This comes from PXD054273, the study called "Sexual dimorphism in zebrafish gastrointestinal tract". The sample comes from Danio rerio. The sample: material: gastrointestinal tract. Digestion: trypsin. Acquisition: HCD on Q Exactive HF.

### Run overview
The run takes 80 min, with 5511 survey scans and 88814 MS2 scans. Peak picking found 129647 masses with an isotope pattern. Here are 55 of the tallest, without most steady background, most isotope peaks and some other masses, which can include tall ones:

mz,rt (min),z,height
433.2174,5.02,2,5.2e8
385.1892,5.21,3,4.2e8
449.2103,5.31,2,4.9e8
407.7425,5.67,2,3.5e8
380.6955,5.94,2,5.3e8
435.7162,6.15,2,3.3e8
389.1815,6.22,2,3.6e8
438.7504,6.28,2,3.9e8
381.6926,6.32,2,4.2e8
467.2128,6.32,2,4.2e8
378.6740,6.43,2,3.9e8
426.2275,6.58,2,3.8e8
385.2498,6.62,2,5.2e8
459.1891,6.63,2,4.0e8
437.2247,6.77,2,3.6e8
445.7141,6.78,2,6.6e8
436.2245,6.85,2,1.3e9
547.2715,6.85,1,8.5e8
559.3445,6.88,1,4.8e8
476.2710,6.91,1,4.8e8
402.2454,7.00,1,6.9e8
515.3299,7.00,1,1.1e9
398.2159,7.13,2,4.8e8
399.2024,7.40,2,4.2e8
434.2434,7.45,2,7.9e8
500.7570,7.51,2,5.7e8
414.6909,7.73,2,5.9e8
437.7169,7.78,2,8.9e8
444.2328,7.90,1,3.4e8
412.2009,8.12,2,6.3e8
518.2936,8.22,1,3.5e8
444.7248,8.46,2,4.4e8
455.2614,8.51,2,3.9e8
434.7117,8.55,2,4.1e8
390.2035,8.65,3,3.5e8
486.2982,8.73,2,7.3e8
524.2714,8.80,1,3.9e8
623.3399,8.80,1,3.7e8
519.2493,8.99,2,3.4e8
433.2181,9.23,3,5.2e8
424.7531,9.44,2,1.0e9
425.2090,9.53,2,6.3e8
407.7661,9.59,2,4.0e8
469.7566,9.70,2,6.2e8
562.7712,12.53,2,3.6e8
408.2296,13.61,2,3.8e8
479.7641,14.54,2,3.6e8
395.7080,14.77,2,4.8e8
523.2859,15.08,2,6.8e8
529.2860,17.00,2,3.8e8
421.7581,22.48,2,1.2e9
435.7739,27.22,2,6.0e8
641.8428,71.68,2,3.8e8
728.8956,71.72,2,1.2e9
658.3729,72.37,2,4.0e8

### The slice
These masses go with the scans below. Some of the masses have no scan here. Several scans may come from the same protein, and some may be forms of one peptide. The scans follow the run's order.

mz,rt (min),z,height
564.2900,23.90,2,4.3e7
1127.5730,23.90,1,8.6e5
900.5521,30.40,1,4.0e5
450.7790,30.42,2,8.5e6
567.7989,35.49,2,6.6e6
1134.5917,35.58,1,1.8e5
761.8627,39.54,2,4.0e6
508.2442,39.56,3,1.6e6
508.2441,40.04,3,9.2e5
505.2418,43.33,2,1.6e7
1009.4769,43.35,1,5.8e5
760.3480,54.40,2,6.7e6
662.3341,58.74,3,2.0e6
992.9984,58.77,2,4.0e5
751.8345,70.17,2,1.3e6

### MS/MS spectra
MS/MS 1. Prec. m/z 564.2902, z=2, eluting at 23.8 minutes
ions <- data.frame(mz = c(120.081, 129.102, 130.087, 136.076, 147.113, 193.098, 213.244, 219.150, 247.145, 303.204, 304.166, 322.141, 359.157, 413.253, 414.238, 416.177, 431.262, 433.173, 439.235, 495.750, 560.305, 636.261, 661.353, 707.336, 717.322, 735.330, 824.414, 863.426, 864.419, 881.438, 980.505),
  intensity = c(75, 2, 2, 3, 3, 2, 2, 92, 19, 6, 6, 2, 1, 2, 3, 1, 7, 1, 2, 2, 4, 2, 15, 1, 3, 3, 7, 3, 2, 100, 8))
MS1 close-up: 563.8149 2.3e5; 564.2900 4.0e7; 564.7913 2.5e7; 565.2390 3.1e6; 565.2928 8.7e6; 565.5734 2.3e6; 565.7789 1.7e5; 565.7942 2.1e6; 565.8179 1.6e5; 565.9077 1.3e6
Best match: FVGYTEQGVK
Confidence: 0.99
Protein: H-2 class II histocompatibility antigen, E-S beta chain isoform X1 (mhc2d4b, A0A1L1QZR0)
Matched peaks: 881.438: y_8; 219.150: a_2; 120.081: immonium F; 247.145: b_2; 661.353: y_6; 980.505: y_9; 824.414: y_7; 431.262: y_4; 304.166: b_3; 303.204: y_3; 560.305: y_5; 863.426: y_8-H2O; 147.113: y_1; 136.076: immonium Y; 414.238: y_4-NH3; 864.419: y_8-NH3; 129.102: y_1-H2O; 413.253: y_4-H2O; 322.141: GYT internal; 130.087: y_1-NH3; 359.157: TEQ internal; 416.177: TEQG internal

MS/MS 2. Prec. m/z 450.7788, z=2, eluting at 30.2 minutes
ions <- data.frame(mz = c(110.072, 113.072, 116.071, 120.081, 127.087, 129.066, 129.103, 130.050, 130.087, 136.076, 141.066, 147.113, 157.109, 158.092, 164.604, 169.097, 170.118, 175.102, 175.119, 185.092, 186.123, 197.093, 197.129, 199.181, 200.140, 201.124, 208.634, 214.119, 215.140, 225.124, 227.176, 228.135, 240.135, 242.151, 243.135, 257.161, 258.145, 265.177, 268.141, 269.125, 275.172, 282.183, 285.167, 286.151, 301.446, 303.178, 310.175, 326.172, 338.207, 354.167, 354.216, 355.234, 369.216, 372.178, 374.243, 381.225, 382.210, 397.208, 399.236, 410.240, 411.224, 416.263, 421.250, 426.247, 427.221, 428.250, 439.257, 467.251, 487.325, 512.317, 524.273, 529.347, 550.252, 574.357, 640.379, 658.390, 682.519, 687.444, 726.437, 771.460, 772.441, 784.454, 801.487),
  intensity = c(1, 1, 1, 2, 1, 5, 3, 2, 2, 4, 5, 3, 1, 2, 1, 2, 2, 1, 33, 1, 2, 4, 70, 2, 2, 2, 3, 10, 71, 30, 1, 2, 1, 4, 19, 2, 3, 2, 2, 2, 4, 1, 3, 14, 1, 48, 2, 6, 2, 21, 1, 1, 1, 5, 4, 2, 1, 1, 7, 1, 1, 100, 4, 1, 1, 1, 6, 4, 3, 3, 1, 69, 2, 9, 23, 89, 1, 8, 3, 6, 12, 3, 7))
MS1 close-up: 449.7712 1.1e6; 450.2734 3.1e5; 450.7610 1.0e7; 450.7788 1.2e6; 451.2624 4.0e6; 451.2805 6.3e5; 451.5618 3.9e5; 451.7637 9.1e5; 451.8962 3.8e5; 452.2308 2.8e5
Best match: VNLSLVQK
Confidence: 0.90
Protein: H-2 class II histocompatibility antigen, E-S beta chain isoform X1 (mhc2d4b, A0A1L1QZR0)
Matched peaks: 214.119: b_2; 574.357: y_5; 687.444: y_6; 801.487: y_7; 374.243: y_3; 275.172: y_2; 197.093: b_2-NH3; 487.325: y_4; 784.454: y_7-NH3; 129.103: y_1-H2O; 147.113: y_1; 258.145: y_2-NH3; 130.087: y_1-NH3; 257.161: y_2-H2O; 310.175: b_3-NH3; 186.123: a_2; 397.208: b_4-NH3

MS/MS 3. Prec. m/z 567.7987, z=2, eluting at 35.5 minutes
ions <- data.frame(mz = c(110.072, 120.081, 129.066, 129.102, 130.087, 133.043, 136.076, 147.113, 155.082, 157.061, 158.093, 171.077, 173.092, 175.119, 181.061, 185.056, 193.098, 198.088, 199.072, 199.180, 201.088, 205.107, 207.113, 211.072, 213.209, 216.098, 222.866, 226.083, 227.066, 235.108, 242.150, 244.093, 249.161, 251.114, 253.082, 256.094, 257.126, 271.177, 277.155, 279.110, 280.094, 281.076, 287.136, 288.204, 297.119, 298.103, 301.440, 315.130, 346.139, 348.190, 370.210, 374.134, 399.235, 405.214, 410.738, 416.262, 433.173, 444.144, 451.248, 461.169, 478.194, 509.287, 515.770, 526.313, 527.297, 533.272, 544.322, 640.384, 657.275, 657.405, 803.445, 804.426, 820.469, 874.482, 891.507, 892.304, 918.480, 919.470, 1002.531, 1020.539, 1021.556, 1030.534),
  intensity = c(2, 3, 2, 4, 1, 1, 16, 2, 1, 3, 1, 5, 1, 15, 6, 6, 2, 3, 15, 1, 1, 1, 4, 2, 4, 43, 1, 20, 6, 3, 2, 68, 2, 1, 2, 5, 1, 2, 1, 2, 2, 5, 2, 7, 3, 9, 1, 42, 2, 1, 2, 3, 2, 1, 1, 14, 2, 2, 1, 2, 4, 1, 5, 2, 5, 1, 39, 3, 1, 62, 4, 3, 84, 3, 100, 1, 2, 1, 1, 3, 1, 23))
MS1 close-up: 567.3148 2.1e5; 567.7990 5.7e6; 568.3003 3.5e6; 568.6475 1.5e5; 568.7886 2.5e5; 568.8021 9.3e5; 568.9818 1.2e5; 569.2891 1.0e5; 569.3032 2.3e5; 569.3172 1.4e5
Best match: NEAYLQQLR
Confidence: 0.99
Protein: H-2 class II histocompatibility antigen, E-S beta chain isoform X1 (mhc2d4b, A0A1L1QZR0)
Matched peaks: 891.507: y_7; 820.469: y_6; 244.093: b_2; 657.405: y_5; 216.098: a_2; 315.130: b_3; 544.322: y_4; 226.083: b_2-H2O; 136.076: immonium Y; 175.119: y_1; 416.262: y_3; 298.103: b_3-NH3; 288.204: y_2; 227.066: b_2-NH3; 527.297: y_4-NH3; 478.194: b_4; 207.113: AY-CO internal; 803.445: y_6-NH3; 297.119: b_3-H2O; 235.108: AY internal; 874.482: y_7-NH3; 640.384: y_5-NH3; 399.235: y_3-NH3; 249.161: YL-CO internal; 526.313: y_4-H2O; 287.136: a_3; 242.150: LQ internal; 271.177: y_2-NH3; 461.169: b_4-NH3; 370.210: LQQ internal; 1002.531: y_8-H2O; 410.738: y_6 2+; 173.092: EA-CO internal; 158.093: y_1-NH3; 257.126: QQ internal; 348.190: AYL internal; 277.155: YL internal; 201.088: EA internal; 533.272: YLQQ internal; 405.214: YLQ internal

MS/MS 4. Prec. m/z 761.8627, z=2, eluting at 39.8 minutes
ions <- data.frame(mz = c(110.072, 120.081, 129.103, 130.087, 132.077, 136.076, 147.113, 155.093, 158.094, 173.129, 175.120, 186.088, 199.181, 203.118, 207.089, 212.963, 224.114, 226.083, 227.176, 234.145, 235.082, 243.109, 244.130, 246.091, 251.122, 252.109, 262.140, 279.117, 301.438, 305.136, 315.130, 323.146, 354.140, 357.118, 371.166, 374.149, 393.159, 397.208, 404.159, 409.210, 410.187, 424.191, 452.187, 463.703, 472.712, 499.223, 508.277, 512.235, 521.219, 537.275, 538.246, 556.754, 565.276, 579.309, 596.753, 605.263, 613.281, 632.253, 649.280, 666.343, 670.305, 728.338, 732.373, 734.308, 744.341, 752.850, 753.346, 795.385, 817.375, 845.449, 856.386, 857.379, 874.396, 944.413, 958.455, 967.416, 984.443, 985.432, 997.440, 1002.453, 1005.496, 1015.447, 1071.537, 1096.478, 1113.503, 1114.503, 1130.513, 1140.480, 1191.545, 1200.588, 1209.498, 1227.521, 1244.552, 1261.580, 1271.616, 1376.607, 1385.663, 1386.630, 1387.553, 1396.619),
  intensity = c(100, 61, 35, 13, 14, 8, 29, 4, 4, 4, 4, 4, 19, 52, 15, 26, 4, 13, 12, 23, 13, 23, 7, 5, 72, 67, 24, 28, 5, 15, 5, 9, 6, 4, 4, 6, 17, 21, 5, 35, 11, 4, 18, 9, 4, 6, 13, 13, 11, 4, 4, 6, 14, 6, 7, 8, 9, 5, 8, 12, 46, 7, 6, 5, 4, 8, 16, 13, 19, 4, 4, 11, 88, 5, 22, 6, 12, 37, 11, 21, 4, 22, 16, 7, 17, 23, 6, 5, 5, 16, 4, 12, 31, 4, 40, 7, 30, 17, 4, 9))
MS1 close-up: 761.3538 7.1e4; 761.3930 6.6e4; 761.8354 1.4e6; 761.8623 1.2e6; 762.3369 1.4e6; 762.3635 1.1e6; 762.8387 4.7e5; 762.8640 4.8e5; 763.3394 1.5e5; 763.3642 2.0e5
Best match: HNAEIYESAVFDK
Confidence: 0.99
Protein: H-2 class II histocompatibility antigen, E-S beta chain isoform X1 (mhc2d4b, A0A1L1QZR0)
Matched peaks: 110.072: immonium H; 252.109: b_2; 120.081: immonium F; 1271.616: y_11; 409.210: y_3; 129.103: y_1-H2O; 1244.552: b_11-NH3; 1385.663: y_12; 147.113: y_1; 262.140: y_2; 1114.503: b_10; 958.455: y_8; 1015.447: b_9; 452.187: b_4; 1071.537: y_9; 1200.588: y_10; 753.346: parent-NH3 2+; 305.136: b_3-H2O; 565.276: b_5; 508.277: y_4; 235.082: b_2-NH3; 795.385: y_7; 130.087: y_1-NH3; 666.343: y_6; 997.440: b_9-H2O; 857.379: b_7; 323.146: b_3; 463.703: b_8-H2O 2+; 136.076: immonium Y; 752.850: parent-H2O 2+; 728.338: b_6; 1376.607: b_12; 244.130: y_2-H2O; 499.223: b_9-H2O 2+; 579.309: y_5; 944.413: b_8; 315.130: NAE internal; 224.114: a_2; 158.094: NA-CO internal; 537.275: a_5; 424.191: a_4; 1261.580: b_11; 186.088: NA internal; 472.712: b_8 2+

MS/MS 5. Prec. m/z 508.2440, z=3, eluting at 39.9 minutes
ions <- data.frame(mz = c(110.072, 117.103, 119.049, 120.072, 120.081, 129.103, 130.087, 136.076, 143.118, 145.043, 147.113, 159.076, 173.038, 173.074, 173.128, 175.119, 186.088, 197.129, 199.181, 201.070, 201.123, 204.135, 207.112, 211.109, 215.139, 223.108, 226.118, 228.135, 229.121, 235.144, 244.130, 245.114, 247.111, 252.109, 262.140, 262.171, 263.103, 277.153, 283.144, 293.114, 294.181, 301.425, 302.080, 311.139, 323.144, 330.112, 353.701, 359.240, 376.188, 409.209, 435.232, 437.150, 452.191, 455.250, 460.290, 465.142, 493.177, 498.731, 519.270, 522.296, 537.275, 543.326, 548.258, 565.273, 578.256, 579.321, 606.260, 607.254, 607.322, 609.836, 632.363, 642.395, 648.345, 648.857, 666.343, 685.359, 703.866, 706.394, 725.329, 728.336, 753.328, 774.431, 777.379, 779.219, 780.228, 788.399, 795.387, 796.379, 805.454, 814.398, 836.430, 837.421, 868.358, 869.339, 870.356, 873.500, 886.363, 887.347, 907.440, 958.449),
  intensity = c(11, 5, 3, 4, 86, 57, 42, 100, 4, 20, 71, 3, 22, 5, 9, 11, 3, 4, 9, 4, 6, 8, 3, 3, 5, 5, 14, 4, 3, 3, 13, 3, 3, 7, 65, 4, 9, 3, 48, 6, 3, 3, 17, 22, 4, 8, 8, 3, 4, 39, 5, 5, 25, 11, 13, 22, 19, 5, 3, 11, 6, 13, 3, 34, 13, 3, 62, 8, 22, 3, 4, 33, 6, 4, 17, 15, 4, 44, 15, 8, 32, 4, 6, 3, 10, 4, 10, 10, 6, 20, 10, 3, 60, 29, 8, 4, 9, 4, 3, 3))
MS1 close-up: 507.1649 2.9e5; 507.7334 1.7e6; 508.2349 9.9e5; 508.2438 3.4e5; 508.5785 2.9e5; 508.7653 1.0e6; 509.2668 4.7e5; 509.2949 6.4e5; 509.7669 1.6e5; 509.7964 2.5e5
Same neutral mass as scan 4, at another charge and at about the same time. The peaks in common include scan 4's b_6, y_1, y_2, y_3, y_5, y_6, y_7 and y_8.
Best match: HNAEIYESAVFDK
Confidence: 0.99
Protein: H-2 class II histocompatibility antigen, E-S beta chain isoform X1 (mhc2d4b, A0A1L1QZR0)
Matched peaks: 136.076: immonium Y; 120.081: immonium F; 147.113: y_1; 262.140: y_2; 129.103: y_1-H2O; 283.144: b_5 2+; 130.087: y_1-NH3; 409.209: y_3; 565.273: b_5; 452.191: b_4; 666.343: y_6; 244.130: y_2-H2O; 110.072: immonium H; 795.387: y_7; 263.103: FD internal; 728.336: b_6; 252.109: b_2; 648.345: y_6-H2O; 777.379: y_7-H2O; 537.275: a_5; 293.114: YE internal; 323.144: b_3; 159.076: SA internal; 245.114: y_2-NH3; 579.321: y_5; 277.153: IY internal; 958.449: y_8; 186.088: NA internal

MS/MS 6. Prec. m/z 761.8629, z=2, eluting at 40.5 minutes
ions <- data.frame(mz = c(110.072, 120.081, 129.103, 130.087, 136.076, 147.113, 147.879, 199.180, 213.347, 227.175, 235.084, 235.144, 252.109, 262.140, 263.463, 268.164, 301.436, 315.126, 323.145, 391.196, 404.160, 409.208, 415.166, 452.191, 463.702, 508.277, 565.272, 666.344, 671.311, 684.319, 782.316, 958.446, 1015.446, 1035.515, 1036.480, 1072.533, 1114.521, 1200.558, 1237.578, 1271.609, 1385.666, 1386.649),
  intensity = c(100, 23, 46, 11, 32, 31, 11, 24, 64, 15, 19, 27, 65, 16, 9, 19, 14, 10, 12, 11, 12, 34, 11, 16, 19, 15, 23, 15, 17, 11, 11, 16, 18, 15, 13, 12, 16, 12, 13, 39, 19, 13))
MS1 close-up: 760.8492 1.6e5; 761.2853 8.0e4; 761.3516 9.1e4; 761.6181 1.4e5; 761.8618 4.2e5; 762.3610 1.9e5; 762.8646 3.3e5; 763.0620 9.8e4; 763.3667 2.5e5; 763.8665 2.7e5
The same precursor as scan 4. Recurring here: scan 4's y_1, y_2, y_3, y_4, y_6, y_8, y_11 and y_12.
Best match: HNAEIYESAVFDK
Confidence: 0.99
Protein: H-2 class II histocompatibility antigen, E-S beta chain isoform X1 (mhc2d4b, A0A1L1QZR0)
Matched peaks: 110.072: immonium H; 252.109: b_2; 129.103: y_1-H2O; 1271.609: y_11; 409.208: y_3; 136.076: immonium Y; 147.113: y_1; 120.081: immonium F; 565.272: b_5; 463.702: b_8-H2O 2+; 235.084: b_2-NH3; 1385.666: y_12; 1015.446: b_9; 452.191: b_4; 1114.521: b_10; 262.140: y_2; 958.446: y_8; 666.344: y_6; 508.277: y_4; 1200.558: y_10; 323.145: b_3; 130.087: y_1-NH3; 391.196: y_3-H2O; 684.319: y_12-H2O 2+

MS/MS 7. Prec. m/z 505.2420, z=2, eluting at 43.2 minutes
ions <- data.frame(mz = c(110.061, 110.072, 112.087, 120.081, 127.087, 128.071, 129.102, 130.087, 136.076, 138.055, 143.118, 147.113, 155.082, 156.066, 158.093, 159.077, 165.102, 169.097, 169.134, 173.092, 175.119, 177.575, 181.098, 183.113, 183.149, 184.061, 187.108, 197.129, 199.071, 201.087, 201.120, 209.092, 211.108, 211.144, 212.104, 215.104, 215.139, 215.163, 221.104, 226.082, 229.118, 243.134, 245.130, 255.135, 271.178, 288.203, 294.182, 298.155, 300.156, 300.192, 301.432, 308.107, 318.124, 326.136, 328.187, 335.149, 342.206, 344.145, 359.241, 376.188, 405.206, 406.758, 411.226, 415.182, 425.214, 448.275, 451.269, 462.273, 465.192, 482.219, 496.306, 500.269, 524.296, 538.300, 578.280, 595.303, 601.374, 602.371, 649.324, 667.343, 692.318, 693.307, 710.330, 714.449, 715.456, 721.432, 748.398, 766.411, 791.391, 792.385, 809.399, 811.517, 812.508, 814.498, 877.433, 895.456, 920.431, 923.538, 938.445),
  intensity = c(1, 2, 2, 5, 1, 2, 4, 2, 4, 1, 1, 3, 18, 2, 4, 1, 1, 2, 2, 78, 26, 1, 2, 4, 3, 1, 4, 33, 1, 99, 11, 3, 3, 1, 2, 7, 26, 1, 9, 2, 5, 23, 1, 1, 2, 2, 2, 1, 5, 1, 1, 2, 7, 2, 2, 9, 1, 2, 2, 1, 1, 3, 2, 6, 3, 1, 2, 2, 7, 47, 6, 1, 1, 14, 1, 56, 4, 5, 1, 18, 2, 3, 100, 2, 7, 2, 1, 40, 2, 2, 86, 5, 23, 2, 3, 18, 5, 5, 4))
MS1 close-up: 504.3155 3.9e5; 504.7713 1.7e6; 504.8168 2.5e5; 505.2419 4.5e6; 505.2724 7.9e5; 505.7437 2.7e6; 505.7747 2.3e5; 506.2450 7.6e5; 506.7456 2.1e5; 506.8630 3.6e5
Best match: AEVDIFC(+57.02)R
Confidence: 0.99
Protein: H-2 class II histocompatibility antigen, E-S beta chain isoform X1 (mhc2d4b, A0A1L1QZR0)
Matched peaks: 710.330: y_5; 201.087: b_2; 809.399: y_6; 173.092: a_2; 595.303: y_4; 482.219: y_3; 175.119: y_1; 335.149: y_2; 215.104: VD internal; 318.124: y_2-NH3; 465.192: y_3-NH3; 415.182: b_4; 300.156: b_3; 120.081: immonium F; 920.431: y_7-H2O; 229.118: EV internal; 187.108: VD-CO internal; 158.093: y_1-NH3; 938.445: y_7; 693.307: y_5-NH3; 211.108: EV-H2O internal; 328.187: VDI internal; 326.136: EVD-H2O internal; 308.107: FC(+57.02) internal; 112.087: immonium R-NH3; 344.145: EVD internal; 692.318: y_5-H2O; 791.391: y_6-H2O; 298.155: y_4 2+; 578.280: y_4-NH3; 405.206: y_6 2+; 376.188: DIF internal

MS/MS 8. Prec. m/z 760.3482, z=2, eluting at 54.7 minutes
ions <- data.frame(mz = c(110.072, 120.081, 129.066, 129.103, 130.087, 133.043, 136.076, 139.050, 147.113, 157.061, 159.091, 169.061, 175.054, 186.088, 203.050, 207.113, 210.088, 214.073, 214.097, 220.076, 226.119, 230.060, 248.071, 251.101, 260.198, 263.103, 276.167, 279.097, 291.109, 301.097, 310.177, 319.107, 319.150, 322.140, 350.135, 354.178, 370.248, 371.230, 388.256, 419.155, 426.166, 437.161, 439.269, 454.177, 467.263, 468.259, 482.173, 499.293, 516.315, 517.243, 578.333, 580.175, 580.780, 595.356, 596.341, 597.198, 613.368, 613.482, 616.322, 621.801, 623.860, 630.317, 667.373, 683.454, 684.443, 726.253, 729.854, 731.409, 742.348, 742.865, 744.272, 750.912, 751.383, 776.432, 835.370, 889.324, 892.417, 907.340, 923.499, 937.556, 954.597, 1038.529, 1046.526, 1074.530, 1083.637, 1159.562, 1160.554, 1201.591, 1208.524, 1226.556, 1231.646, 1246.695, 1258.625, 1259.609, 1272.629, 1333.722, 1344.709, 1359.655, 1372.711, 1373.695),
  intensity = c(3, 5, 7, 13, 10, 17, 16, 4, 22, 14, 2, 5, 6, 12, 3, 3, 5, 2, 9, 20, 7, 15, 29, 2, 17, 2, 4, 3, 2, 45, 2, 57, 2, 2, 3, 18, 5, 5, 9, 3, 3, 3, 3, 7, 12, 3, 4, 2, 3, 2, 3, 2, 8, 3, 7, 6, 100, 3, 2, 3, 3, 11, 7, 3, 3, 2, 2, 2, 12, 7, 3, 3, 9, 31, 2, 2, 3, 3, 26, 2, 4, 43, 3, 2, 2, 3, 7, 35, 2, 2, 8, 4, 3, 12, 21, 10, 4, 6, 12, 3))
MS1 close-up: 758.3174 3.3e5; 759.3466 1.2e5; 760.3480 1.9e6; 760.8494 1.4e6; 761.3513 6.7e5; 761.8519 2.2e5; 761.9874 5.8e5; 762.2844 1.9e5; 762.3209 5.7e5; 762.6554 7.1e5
Best match: C(+57.02)SAYDFYPQQIK
Confidence: 0.99
Protein: H-2 class II histocompatibility antigen, E-S beta chain isoform X1 (mhc2d4b, A0A1L1QZR0)
Matched peaks: 613.368: y_5; 319.107: b_3; 301.097: b_3-H2O; 1038.529: y_8; 1201.591: y_9; 776.432: y_6; 248.071: b_2; 923.499: y_7; 147.113: y_1; 1272.629: y_10; 220.076: a_2; 354.178: PQQ internal; 260.198: y_2; 133.043: a_1; 136.076: immonium Y; 230.060: b_2-H2O; 129.103: y_1-H2O; 467.263: PQQI internal; 130.087: y_1-NH3; 388.256: y_3; 226.119: PQ internal; 454.177: a_4; 596.341: y_5-NH3; 1359.655: y_11; 597.198: b_5; 371.230: y_3-NH3; 120.081: immonium F; 370.248: y_3-H2O; 482.173: b_4; 350.135: AYD internal; 279.097: YD internal; 426.166: YDF internal; 516.315: y_4; 744.272: b_6; 499.293: y_4-NH3; 726.253: b_6-H2O; 517.243: YPQQ internal; 263.103: DF internal; 322.140: SAY internal; 889.324: b_7-H2O; 291.109: a_3

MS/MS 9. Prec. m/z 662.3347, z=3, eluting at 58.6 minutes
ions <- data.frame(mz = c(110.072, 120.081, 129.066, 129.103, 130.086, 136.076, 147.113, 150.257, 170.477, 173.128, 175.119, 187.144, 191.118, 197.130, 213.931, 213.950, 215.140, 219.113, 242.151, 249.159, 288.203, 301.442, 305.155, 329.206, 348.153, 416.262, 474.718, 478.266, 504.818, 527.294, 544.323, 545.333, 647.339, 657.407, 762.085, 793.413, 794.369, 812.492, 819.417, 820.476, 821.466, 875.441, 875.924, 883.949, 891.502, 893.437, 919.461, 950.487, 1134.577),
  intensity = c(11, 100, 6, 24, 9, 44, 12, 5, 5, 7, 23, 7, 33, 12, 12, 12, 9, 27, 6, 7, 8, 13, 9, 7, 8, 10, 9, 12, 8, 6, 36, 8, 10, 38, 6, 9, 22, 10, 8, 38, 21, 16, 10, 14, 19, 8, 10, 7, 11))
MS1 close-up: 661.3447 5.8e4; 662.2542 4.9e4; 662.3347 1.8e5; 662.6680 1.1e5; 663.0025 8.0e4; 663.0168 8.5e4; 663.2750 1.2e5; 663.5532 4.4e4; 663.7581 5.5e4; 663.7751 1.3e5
Compared with scan 3, this peptide measures about 850.40 Da heavier. Shared peaks include that scan's y_1, y_2, y_3, y_4, y_5, y_6 and y_7.
Best match: FAENFNKNEAYLQQLR
Confidence: 0.99
Protein: H-2 class II histocompatibility antigen, E-S beta chain isoform X1 (mhc2d4b, A0A1L1QZR0)
Matched peaks: 120.081: immonium F; 136.076: immonium Y; 820.476: y_6; 657.407: y_5; 544.323: y_4; 191.118: a_2; 219.113: b_2; 175.119: y_1; 891.502: y_7; 875.441: y_14-NH3 2+; 883.949: y_14 2+; 1134.577: y_9; 416.262: y_3; 919.461: y_15 2+; 474.718: b_8-NH3 2+; 288.203: y_2; 819.417: y_13 2+; 348.153: b_3; 329.206: y_5 2+; 527.294: y_4-NH3; 242.151: LQ internal

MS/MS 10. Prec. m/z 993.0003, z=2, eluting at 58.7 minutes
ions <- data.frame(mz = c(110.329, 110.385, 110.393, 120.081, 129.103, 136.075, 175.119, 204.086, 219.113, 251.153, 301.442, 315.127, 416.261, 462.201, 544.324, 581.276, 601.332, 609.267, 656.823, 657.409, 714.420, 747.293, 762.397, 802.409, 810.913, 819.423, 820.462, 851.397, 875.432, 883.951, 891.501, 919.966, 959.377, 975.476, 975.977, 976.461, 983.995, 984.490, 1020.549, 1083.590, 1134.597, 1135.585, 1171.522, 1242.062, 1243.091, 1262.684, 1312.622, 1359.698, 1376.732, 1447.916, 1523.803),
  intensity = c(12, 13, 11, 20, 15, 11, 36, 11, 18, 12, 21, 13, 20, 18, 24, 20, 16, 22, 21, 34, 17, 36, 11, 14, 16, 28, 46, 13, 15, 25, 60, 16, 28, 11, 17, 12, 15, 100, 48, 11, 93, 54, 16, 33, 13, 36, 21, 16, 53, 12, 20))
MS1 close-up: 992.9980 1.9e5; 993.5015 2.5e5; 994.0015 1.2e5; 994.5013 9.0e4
Same neutral mass as scan 9, at another charge and at about the same time. The peaks in common include that scan's y_3, y_4, y_5, y_6, y_7, y_9, y_13 2+ and y_14 2+.
Best match: FAENFNKNEAYLQQLR
Confidence: 0.99
Protein: H-2 class II histocompatibility antigen, E-S beta chain isoform X1 (mhc2d4b, A0A1L1QZR0)
Matched peaks: 984.490: parent-NH3 2+; 1134.597: y_9; 891.501: y_7; 1376.732: y_11; 1020.549: y_8; 820.462: y_6; 175.119: y_1; 1262.684: y_10; 657.409: y_5; 819.423: y_13 2+; 883.951: y_14 2+; 544.324: y_4; 609.267: b_5; 120.081: immonium F; 1523.803: y_12; 416.261: y_3; 581.276: a_5; 219.113: b_2; 462.201: b_4; 810.913: y_13-NH3 2+; 1359.698: y_11-NH3; 983.995: parent-H2O 2+; 875.432: y_14-NH3 2+; 851.397: b_7; 762.397: y_12 2+; 136.075: immonium Y

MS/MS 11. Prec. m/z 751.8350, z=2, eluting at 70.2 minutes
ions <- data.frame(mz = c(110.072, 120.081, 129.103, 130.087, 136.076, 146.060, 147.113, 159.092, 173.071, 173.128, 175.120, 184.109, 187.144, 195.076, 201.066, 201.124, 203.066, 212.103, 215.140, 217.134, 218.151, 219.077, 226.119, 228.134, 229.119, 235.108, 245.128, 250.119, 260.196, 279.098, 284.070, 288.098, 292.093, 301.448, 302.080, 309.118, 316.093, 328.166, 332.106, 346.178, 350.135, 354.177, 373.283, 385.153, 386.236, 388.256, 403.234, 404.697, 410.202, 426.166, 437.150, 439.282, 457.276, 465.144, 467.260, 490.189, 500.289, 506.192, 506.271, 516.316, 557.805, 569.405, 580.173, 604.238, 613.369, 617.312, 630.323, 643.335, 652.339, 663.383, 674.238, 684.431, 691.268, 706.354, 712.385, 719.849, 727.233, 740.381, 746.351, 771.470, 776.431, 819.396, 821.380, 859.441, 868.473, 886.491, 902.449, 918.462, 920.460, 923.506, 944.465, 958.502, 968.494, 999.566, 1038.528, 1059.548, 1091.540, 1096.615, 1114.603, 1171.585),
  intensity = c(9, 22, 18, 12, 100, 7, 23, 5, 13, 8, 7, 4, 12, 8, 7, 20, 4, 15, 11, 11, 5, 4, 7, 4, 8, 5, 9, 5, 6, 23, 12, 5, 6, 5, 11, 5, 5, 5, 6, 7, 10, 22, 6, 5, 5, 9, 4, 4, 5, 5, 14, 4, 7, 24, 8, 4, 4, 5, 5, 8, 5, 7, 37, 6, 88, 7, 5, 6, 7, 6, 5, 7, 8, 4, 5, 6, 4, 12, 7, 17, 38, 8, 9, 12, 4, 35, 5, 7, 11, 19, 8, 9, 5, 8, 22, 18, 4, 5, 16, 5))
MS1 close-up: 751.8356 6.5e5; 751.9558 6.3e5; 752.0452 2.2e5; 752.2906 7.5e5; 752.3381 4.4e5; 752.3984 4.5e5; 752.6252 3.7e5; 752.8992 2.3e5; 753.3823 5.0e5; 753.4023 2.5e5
Against scan 8, the neutral mass is about 17.03 Da lighter. Recurring here: that scan's y_1, y_2, y_3, y_4, y_5, y_6, y_7 and y_8. Shifted by that mass: that scan's b_3 to 302.080, b_4 to 465.144, b_5 to 580.173, b_6 to 727.233.
Best match: C(+39.99)SAYDFYPQQIK
Confidence: 0.70
Protein: H-2 class II histocompatibility antigen, E-S beta chain isoform X1 (mhc2d4b, A0A1L1QZR0), if the peptide is right
Matched peaks: 136.076: immonium Y; 613.369: y_5; 776.431: y_6; 580.173: b_5; 465.144: b_4; 147.113: y_1; 354.177: PQQ internal; 1038.528: y_8; 120.081: immonium F; 923.506: y_7; 129.103: y_1-H2O; 437.150: a_4; 130.087: y_1-NH3; 284.070: b_3-H2O; 302.080: b_3; 350.135: AYD internal; 388.256: y_3; 467.260: PQQI internal; 516.316: y_4; 260.196: y_2; 426.166: YDF internal; 727.233: b_6

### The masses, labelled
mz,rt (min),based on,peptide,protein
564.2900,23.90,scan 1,FVGYTEQGVK,mhc2d4b
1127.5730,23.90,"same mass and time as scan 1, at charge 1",FVGYTEQGVK,mhc2d4b
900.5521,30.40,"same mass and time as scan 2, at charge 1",VNLSLVQK,mhc2d4b
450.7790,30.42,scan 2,VNLSLVQK,mhc2d4b
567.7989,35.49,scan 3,NEAYLQQLR,mhc2d4b
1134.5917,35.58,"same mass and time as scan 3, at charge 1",NEAYLQQLR,mhc2d4b
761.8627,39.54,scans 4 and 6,HNAEIYESAVFDK,mhc2d4b
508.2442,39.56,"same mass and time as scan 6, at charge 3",HNAEIYESAVFDK,mhc2d4b
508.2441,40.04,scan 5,HNAEIYESAVFDK,mhc2d4b
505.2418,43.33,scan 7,AEVDIFC(+57.02)R,mhc2d4b
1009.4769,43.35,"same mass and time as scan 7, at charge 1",AEVDIFC(+57.02)R,mhc2d4b
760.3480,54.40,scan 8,C(+57.02)SAYDFYPQQIK,mhc2d4b
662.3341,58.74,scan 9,FAENFNKNEAYLQQLR,mhc2d4b
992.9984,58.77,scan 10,FAENFNKNEAYLQQLR,mhc2d4b
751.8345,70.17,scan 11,C(+39.99)SAYDFYPQQIK (uncertain),"mhc2d4b, if the peptide is right"

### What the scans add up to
- Scans 1, 2, 3, 4, 5, 6, 7, 8, 9 and 10: 7 peptides of H-2 class II histocompatibility antigen, E-S beta chain isoform X1 (mhc2d4b, A0A1L1QZR0). These scans cover residues 61-107, 113-120 and 131-142 of its 249 residues. Scan 11 may belong here too.